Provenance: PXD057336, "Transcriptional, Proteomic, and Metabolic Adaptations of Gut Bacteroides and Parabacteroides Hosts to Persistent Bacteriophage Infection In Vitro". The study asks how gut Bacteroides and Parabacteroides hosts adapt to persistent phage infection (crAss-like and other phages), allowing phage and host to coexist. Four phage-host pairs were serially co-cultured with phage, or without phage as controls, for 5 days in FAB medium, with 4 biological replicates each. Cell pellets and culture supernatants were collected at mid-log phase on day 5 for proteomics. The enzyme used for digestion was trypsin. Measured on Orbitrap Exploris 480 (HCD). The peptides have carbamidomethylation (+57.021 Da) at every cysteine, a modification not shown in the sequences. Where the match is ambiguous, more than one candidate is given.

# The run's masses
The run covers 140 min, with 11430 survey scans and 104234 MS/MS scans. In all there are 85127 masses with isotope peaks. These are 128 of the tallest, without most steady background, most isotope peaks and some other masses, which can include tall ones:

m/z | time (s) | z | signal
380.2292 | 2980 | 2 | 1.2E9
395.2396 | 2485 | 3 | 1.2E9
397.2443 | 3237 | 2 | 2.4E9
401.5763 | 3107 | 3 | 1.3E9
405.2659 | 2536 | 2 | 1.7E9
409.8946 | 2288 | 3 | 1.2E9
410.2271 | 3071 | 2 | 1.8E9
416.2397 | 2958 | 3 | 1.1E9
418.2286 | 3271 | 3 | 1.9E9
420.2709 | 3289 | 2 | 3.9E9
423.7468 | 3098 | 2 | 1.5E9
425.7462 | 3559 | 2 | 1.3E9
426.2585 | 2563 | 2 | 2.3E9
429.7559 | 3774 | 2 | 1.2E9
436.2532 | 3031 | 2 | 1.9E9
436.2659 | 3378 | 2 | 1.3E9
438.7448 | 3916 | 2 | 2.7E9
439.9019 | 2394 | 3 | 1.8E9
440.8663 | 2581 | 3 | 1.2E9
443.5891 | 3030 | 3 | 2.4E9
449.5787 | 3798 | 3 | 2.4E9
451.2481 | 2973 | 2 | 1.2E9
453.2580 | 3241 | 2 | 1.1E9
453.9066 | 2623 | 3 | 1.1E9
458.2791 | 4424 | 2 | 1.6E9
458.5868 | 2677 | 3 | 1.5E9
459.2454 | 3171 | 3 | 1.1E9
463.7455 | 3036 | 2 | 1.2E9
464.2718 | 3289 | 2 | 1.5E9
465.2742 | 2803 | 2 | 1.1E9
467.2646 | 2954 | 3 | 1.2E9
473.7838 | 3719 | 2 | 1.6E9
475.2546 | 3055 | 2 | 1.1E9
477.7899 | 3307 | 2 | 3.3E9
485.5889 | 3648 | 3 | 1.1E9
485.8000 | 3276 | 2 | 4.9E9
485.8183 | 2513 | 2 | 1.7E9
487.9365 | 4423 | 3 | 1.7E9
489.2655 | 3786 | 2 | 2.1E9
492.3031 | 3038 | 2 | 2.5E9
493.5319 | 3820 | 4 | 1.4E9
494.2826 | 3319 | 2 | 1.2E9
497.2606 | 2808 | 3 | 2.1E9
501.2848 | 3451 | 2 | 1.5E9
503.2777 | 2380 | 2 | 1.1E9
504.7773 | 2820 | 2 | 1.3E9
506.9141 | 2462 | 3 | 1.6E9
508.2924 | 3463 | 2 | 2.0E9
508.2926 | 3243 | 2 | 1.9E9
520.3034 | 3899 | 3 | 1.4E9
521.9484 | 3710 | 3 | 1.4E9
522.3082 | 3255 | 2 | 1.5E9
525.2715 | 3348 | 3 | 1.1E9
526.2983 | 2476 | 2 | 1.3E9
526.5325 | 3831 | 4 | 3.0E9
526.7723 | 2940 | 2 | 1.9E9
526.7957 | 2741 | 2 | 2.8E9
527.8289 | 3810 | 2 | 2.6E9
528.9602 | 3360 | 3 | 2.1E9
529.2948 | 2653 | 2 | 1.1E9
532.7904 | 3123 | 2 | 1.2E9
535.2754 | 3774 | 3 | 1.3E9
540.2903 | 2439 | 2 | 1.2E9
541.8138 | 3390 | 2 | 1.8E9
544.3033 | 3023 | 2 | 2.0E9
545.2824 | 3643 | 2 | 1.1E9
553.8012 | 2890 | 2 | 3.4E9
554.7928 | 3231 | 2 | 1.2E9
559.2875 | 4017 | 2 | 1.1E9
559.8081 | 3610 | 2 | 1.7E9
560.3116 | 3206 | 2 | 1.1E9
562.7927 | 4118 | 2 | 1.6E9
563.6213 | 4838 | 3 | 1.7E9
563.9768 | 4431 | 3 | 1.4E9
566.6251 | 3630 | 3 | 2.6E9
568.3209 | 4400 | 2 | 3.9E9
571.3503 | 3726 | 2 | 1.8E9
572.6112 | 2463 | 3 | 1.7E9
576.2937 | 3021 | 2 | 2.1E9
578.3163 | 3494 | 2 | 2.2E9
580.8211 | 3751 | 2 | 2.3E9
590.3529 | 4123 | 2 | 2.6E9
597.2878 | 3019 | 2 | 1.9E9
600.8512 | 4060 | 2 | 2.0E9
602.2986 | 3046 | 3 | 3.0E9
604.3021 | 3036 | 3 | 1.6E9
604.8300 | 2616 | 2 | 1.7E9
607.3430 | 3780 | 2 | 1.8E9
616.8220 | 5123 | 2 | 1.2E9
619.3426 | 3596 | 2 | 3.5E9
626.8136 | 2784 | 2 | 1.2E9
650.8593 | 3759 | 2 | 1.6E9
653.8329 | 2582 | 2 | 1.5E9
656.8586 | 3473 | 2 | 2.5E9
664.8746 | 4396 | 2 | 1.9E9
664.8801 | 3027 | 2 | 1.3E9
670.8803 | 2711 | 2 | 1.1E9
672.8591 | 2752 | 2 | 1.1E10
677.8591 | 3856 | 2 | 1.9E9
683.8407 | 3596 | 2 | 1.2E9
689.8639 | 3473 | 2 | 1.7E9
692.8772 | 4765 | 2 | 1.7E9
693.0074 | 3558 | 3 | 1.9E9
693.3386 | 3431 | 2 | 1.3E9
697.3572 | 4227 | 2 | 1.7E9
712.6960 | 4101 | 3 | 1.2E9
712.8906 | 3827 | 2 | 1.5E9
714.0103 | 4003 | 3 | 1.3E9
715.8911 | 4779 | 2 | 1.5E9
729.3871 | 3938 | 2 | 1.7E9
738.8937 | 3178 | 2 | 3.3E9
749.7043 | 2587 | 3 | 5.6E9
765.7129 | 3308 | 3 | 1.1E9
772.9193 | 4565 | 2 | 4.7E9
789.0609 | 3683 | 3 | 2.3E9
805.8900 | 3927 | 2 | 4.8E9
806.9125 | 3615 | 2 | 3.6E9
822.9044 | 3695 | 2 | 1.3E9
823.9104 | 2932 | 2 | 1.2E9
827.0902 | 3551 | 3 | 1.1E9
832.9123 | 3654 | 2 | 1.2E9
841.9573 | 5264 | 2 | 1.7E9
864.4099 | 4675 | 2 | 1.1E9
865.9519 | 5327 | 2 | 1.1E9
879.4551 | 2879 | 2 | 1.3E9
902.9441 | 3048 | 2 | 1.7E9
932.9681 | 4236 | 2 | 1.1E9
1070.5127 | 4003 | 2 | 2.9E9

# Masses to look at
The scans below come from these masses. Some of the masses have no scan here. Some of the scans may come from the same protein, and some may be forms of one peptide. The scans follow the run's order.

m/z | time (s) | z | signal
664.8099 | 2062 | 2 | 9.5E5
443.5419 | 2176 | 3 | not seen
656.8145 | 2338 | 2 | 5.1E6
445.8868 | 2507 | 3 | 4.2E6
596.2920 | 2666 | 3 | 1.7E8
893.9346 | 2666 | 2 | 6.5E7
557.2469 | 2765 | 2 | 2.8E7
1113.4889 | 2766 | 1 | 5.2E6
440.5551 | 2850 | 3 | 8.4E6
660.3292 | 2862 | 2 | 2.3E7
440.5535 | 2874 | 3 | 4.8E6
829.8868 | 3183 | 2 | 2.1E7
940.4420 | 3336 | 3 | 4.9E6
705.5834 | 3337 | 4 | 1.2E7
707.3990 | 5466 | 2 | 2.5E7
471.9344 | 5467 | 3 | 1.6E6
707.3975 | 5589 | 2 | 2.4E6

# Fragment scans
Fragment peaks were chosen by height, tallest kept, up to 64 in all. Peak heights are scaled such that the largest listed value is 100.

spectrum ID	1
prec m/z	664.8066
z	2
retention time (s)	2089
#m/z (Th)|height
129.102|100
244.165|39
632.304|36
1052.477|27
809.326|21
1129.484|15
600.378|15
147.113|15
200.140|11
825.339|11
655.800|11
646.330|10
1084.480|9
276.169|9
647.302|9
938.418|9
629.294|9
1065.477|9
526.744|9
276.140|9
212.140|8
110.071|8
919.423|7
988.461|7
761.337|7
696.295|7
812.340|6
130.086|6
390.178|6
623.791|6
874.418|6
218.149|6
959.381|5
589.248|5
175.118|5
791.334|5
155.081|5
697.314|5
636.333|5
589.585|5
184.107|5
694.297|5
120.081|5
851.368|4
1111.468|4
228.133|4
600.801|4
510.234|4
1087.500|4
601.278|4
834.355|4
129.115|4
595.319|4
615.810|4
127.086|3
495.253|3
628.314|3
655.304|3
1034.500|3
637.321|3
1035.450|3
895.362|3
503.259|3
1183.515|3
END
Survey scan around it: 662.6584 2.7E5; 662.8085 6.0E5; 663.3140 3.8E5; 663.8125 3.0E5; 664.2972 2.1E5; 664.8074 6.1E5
Annotated peaks: 129.102 y1-H2O | 130.086 y1-NH3 | 147.113 y1 | 200.140 b2 | 218.149 y2 | 495.253 y4 | 629.294 y11 2+ | 655.800 precursor-H2O 2+ | 812.340 y7 | 834.355 b8 | 959.381 y8 | 1065.477 y10-CH4SO | 1111.468 b10 | 1129.484 y10
Match: AKGLM(ox)SDDYNAK
Conf.: 0.90
Protein: RagB/SusD family nutrient uptake outer membrane protein (DWX27_11345, A0A3E4KTD1, Bacteroides intestinalis)
Likely co-fragmented peptide: M(ox)KNIEADTSM(ox)R (2+, m/z 664.30): 175.118 y1 | 276.140 b2 | 390.178 b3 | 510.234 y4 | 632.304 b5 | 696.295 y6 | 825.339 y7 | 919.423 b8 | 938.418 y8

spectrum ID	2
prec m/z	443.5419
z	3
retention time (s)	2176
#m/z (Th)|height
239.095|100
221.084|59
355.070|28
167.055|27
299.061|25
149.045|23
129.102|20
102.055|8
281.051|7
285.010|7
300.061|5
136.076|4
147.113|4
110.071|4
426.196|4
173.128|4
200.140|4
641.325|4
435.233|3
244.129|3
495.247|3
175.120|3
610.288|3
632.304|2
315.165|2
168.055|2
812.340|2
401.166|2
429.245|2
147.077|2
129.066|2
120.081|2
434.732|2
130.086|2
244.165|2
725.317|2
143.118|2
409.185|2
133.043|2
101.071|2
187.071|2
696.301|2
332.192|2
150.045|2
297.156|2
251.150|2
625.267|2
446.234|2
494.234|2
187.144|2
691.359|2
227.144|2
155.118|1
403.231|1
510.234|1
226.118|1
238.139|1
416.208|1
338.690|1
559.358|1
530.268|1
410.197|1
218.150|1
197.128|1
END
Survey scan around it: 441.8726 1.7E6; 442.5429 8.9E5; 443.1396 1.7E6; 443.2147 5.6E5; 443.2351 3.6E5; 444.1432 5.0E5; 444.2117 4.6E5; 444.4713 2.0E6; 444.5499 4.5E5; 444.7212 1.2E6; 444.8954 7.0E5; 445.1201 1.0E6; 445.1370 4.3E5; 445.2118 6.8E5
Same neutral mass as scan 1, in a different charge state. The peaks in common include that scan's b2, y1, y2 and y7.
Annotated peaks: 120.081 b3-H2O 2+ | 129.102 y1-H2O | 130.086 y1-NH3 | 136.076 imm Y | 147.113 y1 | 200.140 b2 | 218.150 y2 | 315.165 y3-NH3 | 332.192 y3 | 610.288 y5 | 725.317 y6 | 812.340 y7
Match: AKGLM(ox)SDDYNAK
Conf.: 0.90
Protein: RagB/SusD family nutrient uptake outer membrane protein (DWX27_11345, A0A3E4KTD1, Bacteroides intestinalis)

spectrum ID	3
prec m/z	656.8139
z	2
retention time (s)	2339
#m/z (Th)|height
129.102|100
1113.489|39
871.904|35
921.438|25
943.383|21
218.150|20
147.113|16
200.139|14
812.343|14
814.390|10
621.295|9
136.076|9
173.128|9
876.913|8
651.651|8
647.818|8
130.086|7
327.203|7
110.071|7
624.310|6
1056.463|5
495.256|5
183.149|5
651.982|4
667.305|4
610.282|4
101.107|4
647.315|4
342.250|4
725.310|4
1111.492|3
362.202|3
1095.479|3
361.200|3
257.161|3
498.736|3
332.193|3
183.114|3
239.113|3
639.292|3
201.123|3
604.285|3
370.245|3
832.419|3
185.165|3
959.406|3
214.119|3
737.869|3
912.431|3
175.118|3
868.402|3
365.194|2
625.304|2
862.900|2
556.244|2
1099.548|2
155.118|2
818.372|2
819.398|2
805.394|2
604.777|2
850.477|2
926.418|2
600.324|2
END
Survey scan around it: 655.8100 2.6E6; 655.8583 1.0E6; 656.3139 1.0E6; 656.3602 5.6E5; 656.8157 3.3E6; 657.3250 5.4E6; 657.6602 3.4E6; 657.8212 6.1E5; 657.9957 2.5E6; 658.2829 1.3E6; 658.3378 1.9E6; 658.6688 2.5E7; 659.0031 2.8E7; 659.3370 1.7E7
Relative to scan 1, this peptide measures about 15.99 Da lighter. Shared peaks include that scan's b2, y1, y2, y4 and y7. Moved by the same mass, divided by the ion's charge: scan 1's b8 to 818.372, b10 to 1095.479, y8 to 943.383, y10 to 1113.489, y11 2+ to 621.295.
Annotated peaks: 101.107 imm K | 129.102 y1-H2O | 130.086 y1-NH3 | 136.076 imm Y | 147.113 y1 | 183.114 b2-NH3 | 200.139 b2 | 201.123 y2-NH3 | 218.150 y2 | 257.161 b3 | 332.193 y3 | 342.250 a4 | 370.245 b4 | 495.256 y4 | 610.282 y5 | 621.295 y11 2+ | 725.310 y6 | 812.343 y7 | 818.372 b8 | 943.383 y8 | 1056.463 y9 | 1095.479 b10 | 1113.489 y10
Match: AKGLMSDDYNAK
Conf.: 0.99
Protein: RagB/SusD family nutrient uptake outer membrane protein (DWX27_11345, A0A3E4KTD1, Bacteroides intestinalis)

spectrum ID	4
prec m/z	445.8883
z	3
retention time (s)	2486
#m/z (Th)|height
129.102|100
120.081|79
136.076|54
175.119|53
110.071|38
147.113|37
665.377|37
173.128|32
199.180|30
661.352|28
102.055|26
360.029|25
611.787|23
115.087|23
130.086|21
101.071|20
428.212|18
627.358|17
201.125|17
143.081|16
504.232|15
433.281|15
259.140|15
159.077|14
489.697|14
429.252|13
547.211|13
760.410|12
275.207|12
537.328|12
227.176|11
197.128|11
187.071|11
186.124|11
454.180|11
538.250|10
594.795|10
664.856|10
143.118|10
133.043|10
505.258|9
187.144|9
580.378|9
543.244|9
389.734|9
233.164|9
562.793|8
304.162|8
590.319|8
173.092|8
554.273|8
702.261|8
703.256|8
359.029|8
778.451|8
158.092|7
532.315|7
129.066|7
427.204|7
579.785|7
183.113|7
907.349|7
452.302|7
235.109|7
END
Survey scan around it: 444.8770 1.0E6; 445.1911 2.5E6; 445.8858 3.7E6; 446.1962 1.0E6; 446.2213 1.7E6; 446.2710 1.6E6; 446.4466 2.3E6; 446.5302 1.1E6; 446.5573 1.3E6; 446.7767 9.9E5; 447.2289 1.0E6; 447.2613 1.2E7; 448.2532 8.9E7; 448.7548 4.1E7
Annotated peaks: 102.055 imm E | 129.102 y1-H2O | 130.086 y1-NH3 | 147.113 y1 | 201.125 a2 | 275.207 y2 | 554.273 y10 2+ | 579.785 y11-CH4SO 2+ | 590.319 y5 | 611.787 y11 2+ | 661.352 y6
Match: LDGM(ox)EIAEADKK
Conf.: 0.90
Protein: RagB/SusD family nutrient uptake outer membrane protein (DWX27_11345, A0A3E4KTD1, Bacteroides intestinalis)

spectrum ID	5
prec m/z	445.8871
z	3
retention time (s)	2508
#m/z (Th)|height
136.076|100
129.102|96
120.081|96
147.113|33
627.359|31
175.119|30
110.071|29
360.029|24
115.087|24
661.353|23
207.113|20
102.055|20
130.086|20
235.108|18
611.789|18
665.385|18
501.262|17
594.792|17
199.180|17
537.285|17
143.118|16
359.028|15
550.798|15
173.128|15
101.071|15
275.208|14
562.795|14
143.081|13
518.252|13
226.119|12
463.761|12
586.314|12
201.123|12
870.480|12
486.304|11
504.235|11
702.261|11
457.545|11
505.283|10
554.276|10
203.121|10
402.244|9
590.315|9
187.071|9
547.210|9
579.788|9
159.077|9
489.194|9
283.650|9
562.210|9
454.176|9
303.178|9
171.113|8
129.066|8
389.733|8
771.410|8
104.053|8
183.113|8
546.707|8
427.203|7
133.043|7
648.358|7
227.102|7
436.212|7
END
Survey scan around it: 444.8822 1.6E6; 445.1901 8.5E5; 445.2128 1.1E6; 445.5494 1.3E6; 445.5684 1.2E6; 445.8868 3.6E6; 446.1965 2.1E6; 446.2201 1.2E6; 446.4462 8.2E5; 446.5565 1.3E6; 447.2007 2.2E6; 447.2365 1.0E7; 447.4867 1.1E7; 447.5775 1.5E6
The same precursor as scan 4 and at about the same time. The peaks in common include that scan's y1, y2, y5, y6, y10 2+ and y11 2+.
Annotated peaks: 102.055 imm E | 104.053 imm M | 129.102 y1-H2O | 130.086 y1-NH3 | 147.113 y1 | 201.123 a2 | 275.208 y2 | 554.276 y10 2+ | 562.210 b5 | 579.788 y11-CH4SO 2+ | 590.315 y5 | 611.789 y11 2+ | 661.353 y6
Match: LDGM(ox)EIAEADKK
Conf.: 0.90
Protein: RagB/SusD family nutrient uptake outer membrane protein (DWX27_11345, A0A3E4KTD1, Bacteroides intestinalis)

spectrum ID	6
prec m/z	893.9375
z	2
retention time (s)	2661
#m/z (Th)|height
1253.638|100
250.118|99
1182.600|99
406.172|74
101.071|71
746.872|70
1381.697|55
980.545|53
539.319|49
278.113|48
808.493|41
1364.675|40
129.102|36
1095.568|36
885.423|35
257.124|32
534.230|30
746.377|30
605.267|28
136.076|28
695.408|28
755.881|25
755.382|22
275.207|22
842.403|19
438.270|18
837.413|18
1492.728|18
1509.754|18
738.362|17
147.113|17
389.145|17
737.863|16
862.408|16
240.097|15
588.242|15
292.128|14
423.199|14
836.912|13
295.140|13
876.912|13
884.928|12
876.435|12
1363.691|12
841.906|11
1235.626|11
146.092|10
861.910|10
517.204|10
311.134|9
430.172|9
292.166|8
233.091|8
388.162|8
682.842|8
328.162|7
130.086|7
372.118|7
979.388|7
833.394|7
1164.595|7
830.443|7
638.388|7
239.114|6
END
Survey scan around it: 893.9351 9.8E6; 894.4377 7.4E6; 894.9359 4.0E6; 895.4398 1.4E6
Annotated peaks: 101.071 imm Q | 129.102 y1-H2O | 130.086 y1-NH3 | 136.076 imm Y | 147.113 y1 | 250.118 a2 | 257.124 int. QQ | 275.207 y2 | 278.113 b2 | 292.128 int. YQ | 292.166 int. YK | 328.162 int. QQA | 388.162 b3-H2O | 389.145 b3-NH3 | 406.172 b3 | 438.270 y3 | 517.204 b4-NH3 | 534.230 b4 | 539.319 y4 | 588.242 b5-NH3 | 605.267 b5 | 638.388 y5 | 682.842 y13-NH3 2+ | 695.408 y6 | 746.377 y14-H2O 2+ | 746.872 y14-NH3 2+ | 755.382 y14 2+ | 755.881 y14 2+ iso1 | 808.493 y7 | 836.912 y15 2+ | 837.413 y15 2+ iso1 | 884.928 precursor-H2O 2+ | 885.423 precursor-NH3 2+ | 980.545 y9 | 1095.568 y10 | 1164.595 y11-H2O | 1182.600 y11 | 1235.626 y12-H2O | 1253.638 y12 | 1363.691 y13-H2O | 1364.675 y13-NH3 | 1381.697 y13 | 1492.728 y14-NH3 | 1509.754 y14
Match: NYQQASDGDLGVTYKK
Conf.: 0.99
Protein: RagB/SusD family nutrient uptake outer membrane protein (DWX27_11345, A0A3E4KTD1, Bacteroides intestinalis)

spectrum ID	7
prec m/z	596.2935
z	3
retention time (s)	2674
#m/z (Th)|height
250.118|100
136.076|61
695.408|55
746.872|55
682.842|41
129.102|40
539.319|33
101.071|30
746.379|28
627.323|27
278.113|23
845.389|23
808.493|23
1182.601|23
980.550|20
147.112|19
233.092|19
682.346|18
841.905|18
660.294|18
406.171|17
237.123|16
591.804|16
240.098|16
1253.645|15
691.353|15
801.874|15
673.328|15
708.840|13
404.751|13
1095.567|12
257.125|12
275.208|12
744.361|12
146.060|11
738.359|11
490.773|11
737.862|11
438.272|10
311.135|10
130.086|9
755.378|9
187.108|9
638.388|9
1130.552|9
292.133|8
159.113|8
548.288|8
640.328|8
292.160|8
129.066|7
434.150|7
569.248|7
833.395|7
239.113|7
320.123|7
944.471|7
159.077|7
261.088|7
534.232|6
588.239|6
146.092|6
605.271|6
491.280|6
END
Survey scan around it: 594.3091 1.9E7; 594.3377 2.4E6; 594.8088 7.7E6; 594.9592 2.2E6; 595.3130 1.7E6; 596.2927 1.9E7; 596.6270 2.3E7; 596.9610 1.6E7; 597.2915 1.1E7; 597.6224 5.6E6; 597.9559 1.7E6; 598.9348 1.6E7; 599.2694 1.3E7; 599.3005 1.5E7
Same neutral mass as scan 6, at another charge and at about the same time. Shared peaks include that scan's y5, y6, y7, y9, y10, y11, y12 and y14 2+.
Annotated peaks: 101.071 imm Q | 129.102 y1-H2O | 130.086 y1-NH3 | 136.076 imm Y | 147.112 y1 | 159.077 int. AS | 250.118 a2 | 257.125 int. QQ | 261.088 b2-NH3 | 275.208 y2 | 278.113 b2 | 404.751 y7 2+ | 406.171 b3 | 438.272 y3 | 490.773 y9 2+ | 534.232 b4 | 539.319 y4 | 548.288 y10 2+ | 588.239 b5-NH3 | 591.804 y11 2+ | 605.271 b5 | 627.323 y12 2+ | 638.388 y5 | 682.346 y13-H2O 2+ | 682.842 y13-NH3 2+ | 691.353 y13 2+ | 695.408 y6 | 746.379 y14-H2O 2+ | 746.872 y14-NH3 2+ | 755.378 y14 2+ | 808.493 y7 | 980.550 y9 | 1095.567 y10 | 1182.601 y11 | 1253.645 y12
Match: NYQQASDGDLGVTYKK
Conf.: 0.99
Protein: RagB/SusD family nutrient uptake outer membrane protein (DWX27_11345, A0A3E4KTD1, Bacteroides intestinalis)

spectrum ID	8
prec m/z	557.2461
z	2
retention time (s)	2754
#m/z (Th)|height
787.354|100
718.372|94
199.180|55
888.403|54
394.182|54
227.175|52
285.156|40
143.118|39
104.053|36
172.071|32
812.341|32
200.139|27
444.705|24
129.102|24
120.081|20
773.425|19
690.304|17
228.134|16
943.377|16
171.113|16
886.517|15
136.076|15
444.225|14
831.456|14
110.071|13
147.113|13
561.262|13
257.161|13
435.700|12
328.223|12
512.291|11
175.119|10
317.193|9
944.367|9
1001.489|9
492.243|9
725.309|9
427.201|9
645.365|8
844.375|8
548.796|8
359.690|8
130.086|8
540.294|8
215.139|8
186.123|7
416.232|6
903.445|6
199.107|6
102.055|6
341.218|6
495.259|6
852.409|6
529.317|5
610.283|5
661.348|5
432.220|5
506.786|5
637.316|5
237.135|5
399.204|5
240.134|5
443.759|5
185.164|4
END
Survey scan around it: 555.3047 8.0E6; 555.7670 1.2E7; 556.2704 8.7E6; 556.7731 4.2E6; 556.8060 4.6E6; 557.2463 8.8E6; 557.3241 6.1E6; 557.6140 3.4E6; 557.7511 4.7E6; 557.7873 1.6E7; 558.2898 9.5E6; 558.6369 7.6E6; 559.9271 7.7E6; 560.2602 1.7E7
Against scan 3, the neutral mass is about 199.14 Da lighter. Recurring here: scan 3's y1, y4, y5, y6, y7 and y8. Shifted by that mass: that scan's b4 to 171.113 (b2 here).
Annotated peaks: 104.053 imm M | 129.102 y1-H2O | 130.086 y1-NH3 | 136.076 imm Y | 143.118 a2 | 147.113 y1 | 171.113 b2 | 200.139 y2-H2O | 495.259 y4 | 610.283 y5 | 725.309 y6 | 812.341 y7 | 943.377 y8
Match: GLMSDDYNAK
Conf.: 0.99
Protein: RagB/SusD family nutrient uptake outer membrane protein (DWX27_11345, A0A3E4KTD1, Bacteroides intestinalis)
Likely co-fragmented peptide: ILTPEEDAAR (2+, m/z 557.79): 175.119 y1 | 227.175 b2 | 317.193 y3 | 328.223 b3 | 432.220 y4 | 561.262 y5 | 690.304 y6 | 787.354 y7 | 888.403 y8 | 1001.489 y9

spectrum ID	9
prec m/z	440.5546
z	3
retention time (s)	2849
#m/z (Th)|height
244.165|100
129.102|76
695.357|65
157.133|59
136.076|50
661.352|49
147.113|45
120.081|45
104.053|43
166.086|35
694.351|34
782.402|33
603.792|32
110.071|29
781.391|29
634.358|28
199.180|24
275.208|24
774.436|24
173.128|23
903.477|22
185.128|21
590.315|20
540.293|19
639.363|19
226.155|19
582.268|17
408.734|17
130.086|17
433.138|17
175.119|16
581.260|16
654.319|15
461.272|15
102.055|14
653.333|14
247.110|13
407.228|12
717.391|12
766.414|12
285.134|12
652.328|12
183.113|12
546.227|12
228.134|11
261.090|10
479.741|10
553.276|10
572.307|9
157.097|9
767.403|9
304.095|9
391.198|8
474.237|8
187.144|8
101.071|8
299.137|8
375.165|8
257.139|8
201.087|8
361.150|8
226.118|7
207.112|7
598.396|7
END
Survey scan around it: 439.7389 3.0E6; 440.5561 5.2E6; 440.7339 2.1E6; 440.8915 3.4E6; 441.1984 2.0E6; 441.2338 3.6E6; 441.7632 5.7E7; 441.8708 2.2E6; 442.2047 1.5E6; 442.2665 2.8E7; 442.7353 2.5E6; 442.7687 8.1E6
Relative to scan 5, the neutral mass is about 16.00 Da lighter. Recurring here: that scan's y1, y2, y5 and y6. Shifted by that mass, divided by the ion's charge: that scan's y11 2+ to 603.792.
Annotated peaks: 102.055 imm E | 104.053 imm M | 129.102 y1-H2O | 130.086 y1-NH3 | 147.113 y1 | 275.208 y2 | 304.095 int. DGM | 433.138 int. DGME | 461.272 y4 | 546.227 b5 | 572.307 y5-H2O | 590.315 y5 | 603.792 y11 2+ | 661.352 y6 | 774.436 y7 | 903.477 y8
Match: LDGMEIAEADKK
Conf.: 0.99
Protein: RagB/SusD family nutrient uptake outer membrane protein (DWX27_11345, A0A3E4KTD1, Bacteroides intestinalis)
Likely co-fragmented peptide: VM(ox)NLYPK (2+, m/z 440.73): 244.165 y2 | 247.110 b2 | 407.228 y3 | 474.237 b4 | 634.358 y5 | 781.391 y6

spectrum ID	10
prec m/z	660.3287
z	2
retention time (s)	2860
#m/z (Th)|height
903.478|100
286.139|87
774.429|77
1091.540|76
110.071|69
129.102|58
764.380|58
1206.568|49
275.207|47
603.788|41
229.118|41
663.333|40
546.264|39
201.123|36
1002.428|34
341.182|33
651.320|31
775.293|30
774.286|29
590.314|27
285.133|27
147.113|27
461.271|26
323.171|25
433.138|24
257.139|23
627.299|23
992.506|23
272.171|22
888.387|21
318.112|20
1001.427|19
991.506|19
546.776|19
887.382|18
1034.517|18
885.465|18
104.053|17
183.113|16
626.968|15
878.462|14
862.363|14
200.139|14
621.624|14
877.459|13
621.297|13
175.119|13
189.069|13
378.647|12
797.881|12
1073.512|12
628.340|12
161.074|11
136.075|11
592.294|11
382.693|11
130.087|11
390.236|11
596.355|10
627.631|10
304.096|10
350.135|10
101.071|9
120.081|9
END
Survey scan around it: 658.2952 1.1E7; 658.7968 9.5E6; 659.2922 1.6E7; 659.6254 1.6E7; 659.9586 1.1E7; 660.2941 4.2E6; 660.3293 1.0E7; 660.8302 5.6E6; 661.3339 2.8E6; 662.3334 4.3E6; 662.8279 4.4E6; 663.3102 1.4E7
The same neutral mass as scan 9, in a different charge state and at about the same time. Recurring here: that scan's y1, y2, y4, y5, y7, y8 and y11 2+.
Annotated peaks: 104.053 imm M | 129.102 y1-H2O | 130.087 y1-NH3 | 147.113 y1 | 161.074 int. GM-CO | 189.069 int. GM | 201.123 a2 | 229.118 b2 | 275.207 y2 | 286.139 b3 | 304.096 int. DGM | 318.112 int. GME | 390.236 y3 | 433.138 int. DGME | 461.271 y4 | 590.314 y5 | 603.788 y11 2+ | 651.320 precursor-H2O 2+ | 774.429 y7 | 885.465 y8-H2O | 903.478 y8 | 1034.517 y9 | 1091.540 y10 | 1206.568 y11
Match: LDGMEIAEADKK
Conf.: 0.99
Protein: RagB/SusD family nutrient uptake outer membrane protein (DWX27_11345, A0A3E4KTD1, Bacteroides intestinalis)

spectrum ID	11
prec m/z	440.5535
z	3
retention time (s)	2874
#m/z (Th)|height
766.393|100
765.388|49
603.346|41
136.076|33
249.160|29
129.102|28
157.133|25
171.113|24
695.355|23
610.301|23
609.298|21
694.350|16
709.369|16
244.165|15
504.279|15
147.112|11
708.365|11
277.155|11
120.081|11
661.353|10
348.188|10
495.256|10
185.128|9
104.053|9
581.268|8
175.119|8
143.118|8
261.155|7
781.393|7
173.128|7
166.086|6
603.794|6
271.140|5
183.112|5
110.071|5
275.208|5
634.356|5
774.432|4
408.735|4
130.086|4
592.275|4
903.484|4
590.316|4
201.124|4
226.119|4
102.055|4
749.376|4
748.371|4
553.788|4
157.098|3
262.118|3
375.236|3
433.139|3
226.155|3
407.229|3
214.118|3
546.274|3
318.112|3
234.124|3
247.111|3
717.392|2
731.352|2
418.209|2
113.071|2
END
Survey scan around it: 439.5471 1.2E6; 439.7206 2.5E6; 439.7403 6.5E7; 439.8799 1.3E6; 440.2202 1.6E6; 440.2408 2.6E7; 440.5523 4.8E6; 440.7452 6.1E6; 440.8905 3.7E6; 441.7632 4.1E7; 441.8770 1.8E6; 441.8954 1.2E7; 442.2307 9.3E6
The same precursor as scan 9 and at about the same time. The peaks in common include that scan's y1, y2, y5, y6, y7, y8 and y11 2+.
Annotated peaks: 102.055 imm E | 104.053 imm M | 129.102 y1-H2O | 130.086 y1-NH3 | 147.112 y1 | 201.124 a2 | 275.208 y2 | 546.274 y10 2+ | 590.316 y5 | 603.794 y11 2+ | 661.353 y6 | 774.432 y7 | 903.484 y8
Match: LDGMEIAEADKK
Conf.: 0.90
Protein: RagB/SusD family nutrient uptake outer membrane protein (DWX27_11345, A0A3E4KTD1, Bacteroides intestinalis)
Likely co-fragmented peptide: IGVNFSNK (2+, m/z 439.74): 171.113 b2 | 261.155 y2 | 348.188 y3 | 495.256 y4 | 609.298 y5 | 708.365 y6 | 765.388 y7

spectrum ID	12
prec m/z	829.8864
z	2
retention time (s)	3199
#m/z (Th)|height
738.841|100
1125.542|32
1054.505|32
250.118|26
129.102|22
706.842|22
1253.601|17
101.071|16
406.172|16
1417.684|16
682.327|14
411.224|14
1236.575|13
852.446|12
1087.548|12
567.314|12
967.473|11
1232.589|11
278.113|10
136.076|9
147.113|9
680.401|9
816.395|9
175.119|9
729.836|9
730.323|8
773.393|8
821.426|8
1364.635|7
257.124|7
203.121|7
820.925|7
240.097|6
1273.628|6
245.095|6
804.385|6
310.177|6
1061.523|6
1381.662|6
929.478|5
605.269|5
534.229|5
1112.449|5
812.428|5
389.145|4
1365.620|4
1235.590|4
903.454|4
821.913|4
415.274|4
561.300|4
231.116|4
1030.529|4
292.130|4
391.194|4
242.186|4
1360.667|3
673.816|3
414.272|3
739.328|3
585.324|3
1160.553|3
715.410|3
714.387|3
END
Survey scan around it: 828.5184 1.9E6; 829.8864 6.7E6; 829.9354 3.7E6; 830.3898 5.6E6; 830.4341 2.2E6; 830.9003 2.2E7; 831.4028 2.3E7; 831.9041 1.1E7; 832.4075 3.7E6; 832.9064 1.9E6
Against scan 7, the neutral mass is about 128.10 Da lighter. The peaks in common include scan 7's b2, b3, b4, b5 and y1. Moved by the same mass: scan 7's y3 to 310.177 (y2 here), y4 to 411.224 (y3 here), y6 to 567.314 (y5 here), y7 to 680.401 (y6 here), y9 to 852.446 (y8 here).
Annotated peaks: 101.071 imm Q | 129.102 y1-H2O | 136.076 imm Y | 147.113 y1 | 250.118 a2 | 257.124 int. QQ | 278.113 b2 | 292.130 int. YQ | 310.177 y2 | 389.145 b3-NH3 | 406.172 b3 | 411.224 y3 | 534.229 b4 | 567.314 y5 | 605.269 b5 | 680.401 y6 | 682.327 y13-H2O 2+ | 852.446 y8 | 967.473 y9 | 1054.505 y10 | 1125.542 y11 | 1235.590 y12-H2O | 1236.575 y12-NH3 | 1253.601 y12 | 1364.635 y13-NH3 | 1381.662 y13
Match: NYQQASDGDLGVTYK
Conf.: 0.99
Protein: RagB/SusD family nutrient uptake outer membrane protein (DWX27_11345, A0A3E4KTD1, Bacteroides intestinalis)
Likely co-fragmented peptide: LKGSWGTLGNQNLDR (2+, m/z 829.93): 175.119 y1 | 242.186 b2 | 816.395 y7 | 929.478 y8 | 1030.529 y9 | 1087.548 y10 | 1273.628 y11 | 1360.667 y12 | 1417.684 y13

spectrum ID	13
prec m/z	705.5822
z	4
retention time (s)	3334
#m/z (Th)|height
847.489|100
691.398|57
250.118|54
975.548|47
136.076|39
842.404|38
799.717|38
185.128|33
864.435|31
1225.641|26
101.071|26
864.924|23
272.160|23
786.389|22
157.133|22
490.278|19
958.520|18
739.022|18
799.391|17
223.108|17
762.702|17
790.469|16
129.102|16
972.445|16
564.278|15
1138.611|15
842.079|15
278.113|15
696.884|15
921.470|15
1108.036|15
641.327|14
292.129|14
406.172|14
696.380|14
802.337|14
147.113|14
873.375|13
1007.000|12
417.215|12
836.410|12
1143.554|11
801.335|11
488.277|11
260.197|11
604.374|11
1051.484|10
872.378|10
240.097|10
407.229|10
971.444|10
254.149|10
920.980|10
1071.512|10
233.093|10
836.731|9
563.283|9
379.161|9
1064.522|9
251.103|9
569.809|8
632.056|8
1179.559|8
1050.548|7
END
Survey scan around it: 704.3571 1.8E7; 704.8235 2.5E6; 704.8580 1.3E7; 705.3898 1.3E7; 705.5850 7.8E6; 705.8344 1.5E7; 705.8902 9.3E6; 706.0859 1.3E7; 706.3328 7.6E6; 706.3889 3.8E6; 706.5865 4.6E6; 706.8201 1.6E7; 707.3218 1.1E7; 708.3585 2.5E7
Relative to scan 6, the neutral mass is about 1032.44 Da heavier. The peaks in common include scan 6's b2 and b3. Shifted by that mass: scan 6's y1 to 1179.559 (y10 here).
Annotated peaks: 101.071 imm Q | 136.076 imm Y | 250.118 a2 | 278.113 b2 | 406.172 b3 | 490.278 y4 | 739.022 b20 3+ | 762.702 y21 3+ | 786.389 y13 2+ | 864.435 y15 2+ | 920.980 y16 2+ | 1007.000 y18 2+ | 1051.484 y9 | 1064.522 y19 2+ | 1108.036 y20 2+ | 1143.554 y21 2+ | 1179.559 y10
Match: NYQQASDGDLGVTYKKDTETDFPAR
Conf.: 0.99
Protein: RagB/SusD family nutrient uptake outer membrane protein (DWX27_11345, A0A3E4KTD1, Bacteroides intestinalis)
Likely co-fragmented peptide: LASYQGVSSTGVIK (2+, m/z 705.39): 147.113 y1 | 185.128 b2 | 260.197 y2 | 272.160 b3 | 563.283 b5 | 691.398 y7 | 790.469 y8 | 847.489 y9 | 975.548 y10 | 1138.611 y11 | 1225.641 y12

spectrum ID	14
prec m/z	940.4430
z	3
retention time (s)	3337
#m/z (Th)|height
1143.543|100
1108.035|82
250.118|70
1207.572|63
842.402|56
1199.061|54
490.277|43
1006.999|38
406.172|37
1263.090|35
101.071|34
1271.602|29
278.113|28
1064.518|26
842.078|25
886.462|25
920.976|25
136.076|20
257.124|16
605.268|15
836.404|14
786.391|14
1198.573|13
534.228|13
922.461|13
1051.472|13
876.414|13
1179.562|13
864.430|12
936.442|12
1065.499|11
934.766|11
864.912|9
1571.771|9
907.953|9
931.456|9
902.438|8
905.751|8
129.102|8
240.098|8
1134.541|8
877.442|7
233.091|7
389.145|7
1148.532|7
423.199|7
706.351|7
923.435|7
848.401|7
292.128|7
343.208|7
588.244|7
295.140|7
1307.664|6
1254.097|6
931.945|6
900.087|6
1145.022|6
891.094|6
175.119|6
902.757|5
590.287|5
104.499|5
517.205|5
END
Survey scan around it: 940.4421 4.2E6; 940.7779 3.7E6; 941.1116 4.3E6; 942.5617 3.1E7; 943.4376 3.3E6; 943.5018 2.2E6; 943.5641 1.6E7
Same neutral mass as scan 13, in a different charge state and at about the same time. The peaks in common include scan 13's y10, y13 2+, y15 2+, y16 2+, y18 2+, y19 2+, y20 2+ and y21 2+.
Annotated peaks: 101.071 imm Q | 136.076 imm Y | 175.119 y1 | 250.118 a2 | 257.124 int. QQ | 278.113 b2 | 292.128 int. YQ | 343.208 y3 | 389.145 b3-NH3 | 406.172 b3 | 490.277 y4 | 517.205 b4-NH3 | 534.228 b4 | 588.244 b5-NH3 | 590.287 y10 2+ | 605.268 b5 | 706.351 y6 | 786.391 y13 2+ | 864.430 y15 2+ | 876.414 b16-NH3 2+ | 920.976 y16 2+ | 934.766 precursor-NH3 3+ | 936.442 y8 | 1006.999 y18 2+ | 1051.472 y9 | 1064.518 y19 2+ | 1108.035 y20 2+ | 1134.541 y21-H2O 2+ | 1143.543 y21 2+ | 1179.562 y10 | 1198.573 y22-H2O 2+ | 1199.061 y22-NH3 2+ | 1207.572 y22 2+ | 1263.090 y23-NH3 2+ | 1271.602 y23 2+ | 1307.664 y11 | 1571.771 y13
Match: NYQQASDGDLGVTYKKDTETDFPAR
Conf.: 0.99
Protein: RagB/SusD family nutrient uptake outer membrane protein (DWX27_11345, A0A3E4KTD1, Bacteroides intestinalis)

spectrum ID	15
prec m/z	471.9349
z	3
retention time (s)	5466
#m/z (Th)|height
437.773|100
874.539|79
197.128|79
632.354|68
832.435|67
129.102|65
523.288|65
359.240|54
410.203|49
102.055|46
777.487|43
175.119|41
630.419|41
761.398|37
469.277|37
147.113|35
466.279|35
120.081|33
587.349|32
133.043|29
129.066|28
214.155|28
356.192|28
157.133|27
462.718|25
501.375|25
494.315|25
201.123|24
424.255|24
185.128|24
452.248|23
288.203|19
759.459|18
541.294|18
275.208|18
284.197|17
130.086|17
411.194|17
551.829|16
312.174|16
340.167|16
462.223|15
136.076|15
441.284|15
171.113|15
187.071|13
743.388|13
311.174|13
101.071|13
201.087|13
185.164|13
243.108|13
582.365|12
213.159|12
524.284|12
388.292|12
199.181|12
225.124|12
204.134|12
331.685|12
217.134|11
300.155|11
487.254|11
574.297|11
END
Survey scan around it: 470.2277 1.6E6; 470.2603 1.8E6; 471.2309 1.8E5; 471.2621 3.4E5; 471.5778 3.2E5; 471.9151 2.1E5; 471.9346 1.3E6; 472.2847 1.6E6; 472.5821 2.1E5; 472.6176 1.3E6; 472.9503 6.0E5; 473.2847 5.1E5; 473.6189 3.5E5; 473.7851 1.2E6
Annotated peaks: 102.055 imm E | 133.043 imm C(cam) | 171.113 b2 | 175.119 y1 | 214.155 a3 | 243.108 int. GAN | 288.203 y2 | 356.192 b4 | 359.240 y3 | 441.284 a5 | 452.248 b5-NH3 | 469.277 b5 | 582.365 b6 | 632.354 y5 | 743.388 y6-H2O | 761.398 y6 | 832.435 y7
Match: LGANLLAECLALR
Conf.: 0.99
Protein: RagB/SusD family nutrient uptake outer membrane protein (DWX27_11345, A0A3E4KTD1, Bacteroides intestinalis)
Likely co-fragmented peptide: QIADLPFELLKK (3+, m/z 472.28): 147.113 y1 | 275.208 y2 | 388.292 y3 | 501.375 y4 | 541.294 b5 | 630.419 y5 | 777.487 y6 | 874.539 y7

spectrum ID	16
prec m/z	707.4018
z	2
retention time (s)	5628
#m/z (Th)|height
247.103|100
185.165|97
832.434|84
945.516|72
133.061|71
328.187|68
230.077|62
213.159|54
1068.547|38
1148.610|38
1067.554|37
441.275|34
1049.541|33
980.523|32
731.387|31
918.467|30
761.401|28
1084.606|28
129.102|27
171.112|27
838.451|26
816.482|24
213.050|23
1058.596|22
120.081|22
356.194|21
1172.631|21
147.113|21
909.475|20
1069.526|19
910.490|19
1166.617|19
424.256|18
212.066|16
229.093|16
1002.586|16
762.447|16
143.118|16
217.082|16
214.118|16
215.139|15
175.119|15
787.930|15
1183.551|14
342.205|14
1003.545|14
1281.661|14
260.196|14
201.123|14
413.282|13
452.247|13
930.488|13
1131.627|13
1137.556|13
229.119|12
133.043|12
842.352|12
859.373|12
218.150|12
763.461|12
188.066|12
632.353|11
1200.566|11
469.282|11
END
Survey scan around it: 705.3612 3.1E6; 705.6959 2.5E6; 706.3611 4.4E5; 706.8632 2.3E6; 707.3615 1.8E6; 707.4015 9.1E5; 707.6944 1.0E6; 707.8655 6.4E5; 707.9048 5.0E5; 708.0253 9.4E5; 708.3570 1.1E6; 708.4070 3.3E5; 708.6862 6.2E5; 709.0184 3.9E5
Same neutral mass as scan 15, at another charge, but 3 min later. The peaks in common include scan 15's b2, b4, b5, y1, y5, y6 and y7.
Annotated peaks: 133.043 imm C(cam) | 143.118 a2 | 171.112 b2 | 175.119 y1 | 356.194 b4 | 452.247 b5-NH3 | 469.282 b5 | 632.353 y5 | 761.401 y6 | 832.434 y7 | 945.516 y8 | 1058.596 y9 | 1172.631 y10
Match: LGANLLAECLALR
Conf.: 0.90
Protein: RagB/SusD family nutrient uptake outer membrane protein (DWX27_11345, A0A3E4KTD1, Bacteroides intestinalis)
Likely co-fragmented peptide: VLDLIAHM(ox)ASVNN (2+, m/z 706.86): 133.061 y1 | 213.159 b2 | 247.103 y2 | 328.187 b3 | 762.447 b7 | 859.373 y8 | 980.523 b9 | 1067.554 b10 | 1166.617 b11 | 1200.566 y11

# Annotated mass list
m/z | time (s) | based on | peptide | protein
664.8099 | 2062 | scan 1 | AKGLM(ox)SDDYNAK | RagB/SusD family nutrient uptake outer membrane protein (A0A3E4KTD1)
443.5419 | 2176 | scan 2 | AKGLM(ox)SDDYNAK | RagB/SusD family nutrient uptake outer membrane protein (A0A3E4KTD1)
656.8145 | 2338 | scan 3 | AKGLMSDDYNAK | RagB/SusD family nutrient uptake outer membrane protein (A0A3E4KTD1)
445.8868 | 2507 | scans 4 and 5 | LDGM(ox)EIAEADKK | RagB/SusD family nutrient uptake outer membrane protein (A0A3E4KTD1)
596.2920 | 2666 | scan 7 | NYQQASDGDLGVTYKK | RagB/SusD family nutrient uptake outer membrane protein (A0A3E4KTD1)
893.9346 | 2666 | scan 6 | NYQQASDGDLGVTYKK | RagB/SusD family nutrient uptake outer membrane protein (A0A3E4KTD1)
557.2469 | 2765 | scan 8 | GLMSDDYNAK | RagB/SusD family nutrient uptake outer membrane protein (A0A3E4KTD1)
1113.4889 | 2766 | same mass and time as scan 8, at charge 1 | GLMSDDYNAK | RagB/SusD family nutrient uptake outer membrane protein (A0A3E4KTD1)
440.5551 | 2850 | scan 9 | LDGMEIAEADKK | RagB/SusD family nutrient uptake outer membrane protein (A0A3E4KTD1)
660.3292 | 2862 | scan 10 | LDGMEIAEADKK | RagB/SusD family nutrient uptake outer membrane protein (A0A3E4KTD1)
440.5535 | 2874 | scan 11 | LDGMEIAEADKK | RagB/SusD family nutrient uptake outer membrane protein (A0A3E4KTD1)
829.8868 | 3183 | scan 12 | NYQQASDGDLGVTYK | RagB/SusD family nutrient uptake outer membrane protein (A0A3E4KTD1)
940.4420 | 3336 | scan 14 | NYQQASDGDLGVTYKKDTETDFPAR | RagB/SusD family nutrient uptake outer membrane protein (A0A3E4KTD1)
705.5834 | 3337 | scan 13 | NYQQASDGDLGVTYKKDTETDFPAR | RagB/SusD family nutrient uptake outer membrane protein (A0A3E4KTD1)
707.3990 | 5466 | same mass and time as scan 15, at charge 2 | LGANLLAECLALR | RagB/SusD family nutrient uptake outer membrane protein (A0A3E4KTD1)
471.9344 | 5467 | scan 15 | LGANLLAECLALR | RagB/SusD family nutrient uptake outer membrane protein (A0A3E4KTD1)
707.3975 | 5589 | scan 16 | LGANLLAECLALR | RagB/SusD family nutrient uptake outer membrane protein (A0A3E4KTD1)

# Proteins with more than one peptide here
- Scans 1, 2, 3, 4, 5, 6, 7, 8, 9, 10, 11, 12, 13, 14, 15 and 16: 7 peptides of RagB/SusD family nutrient uptake outer membrane protein (DWX27_11345, A0A3E4KTD1, Bacteroides intestinalis). These scans cover residues 124-148, 162-186 and 203-214 of its 480 residues.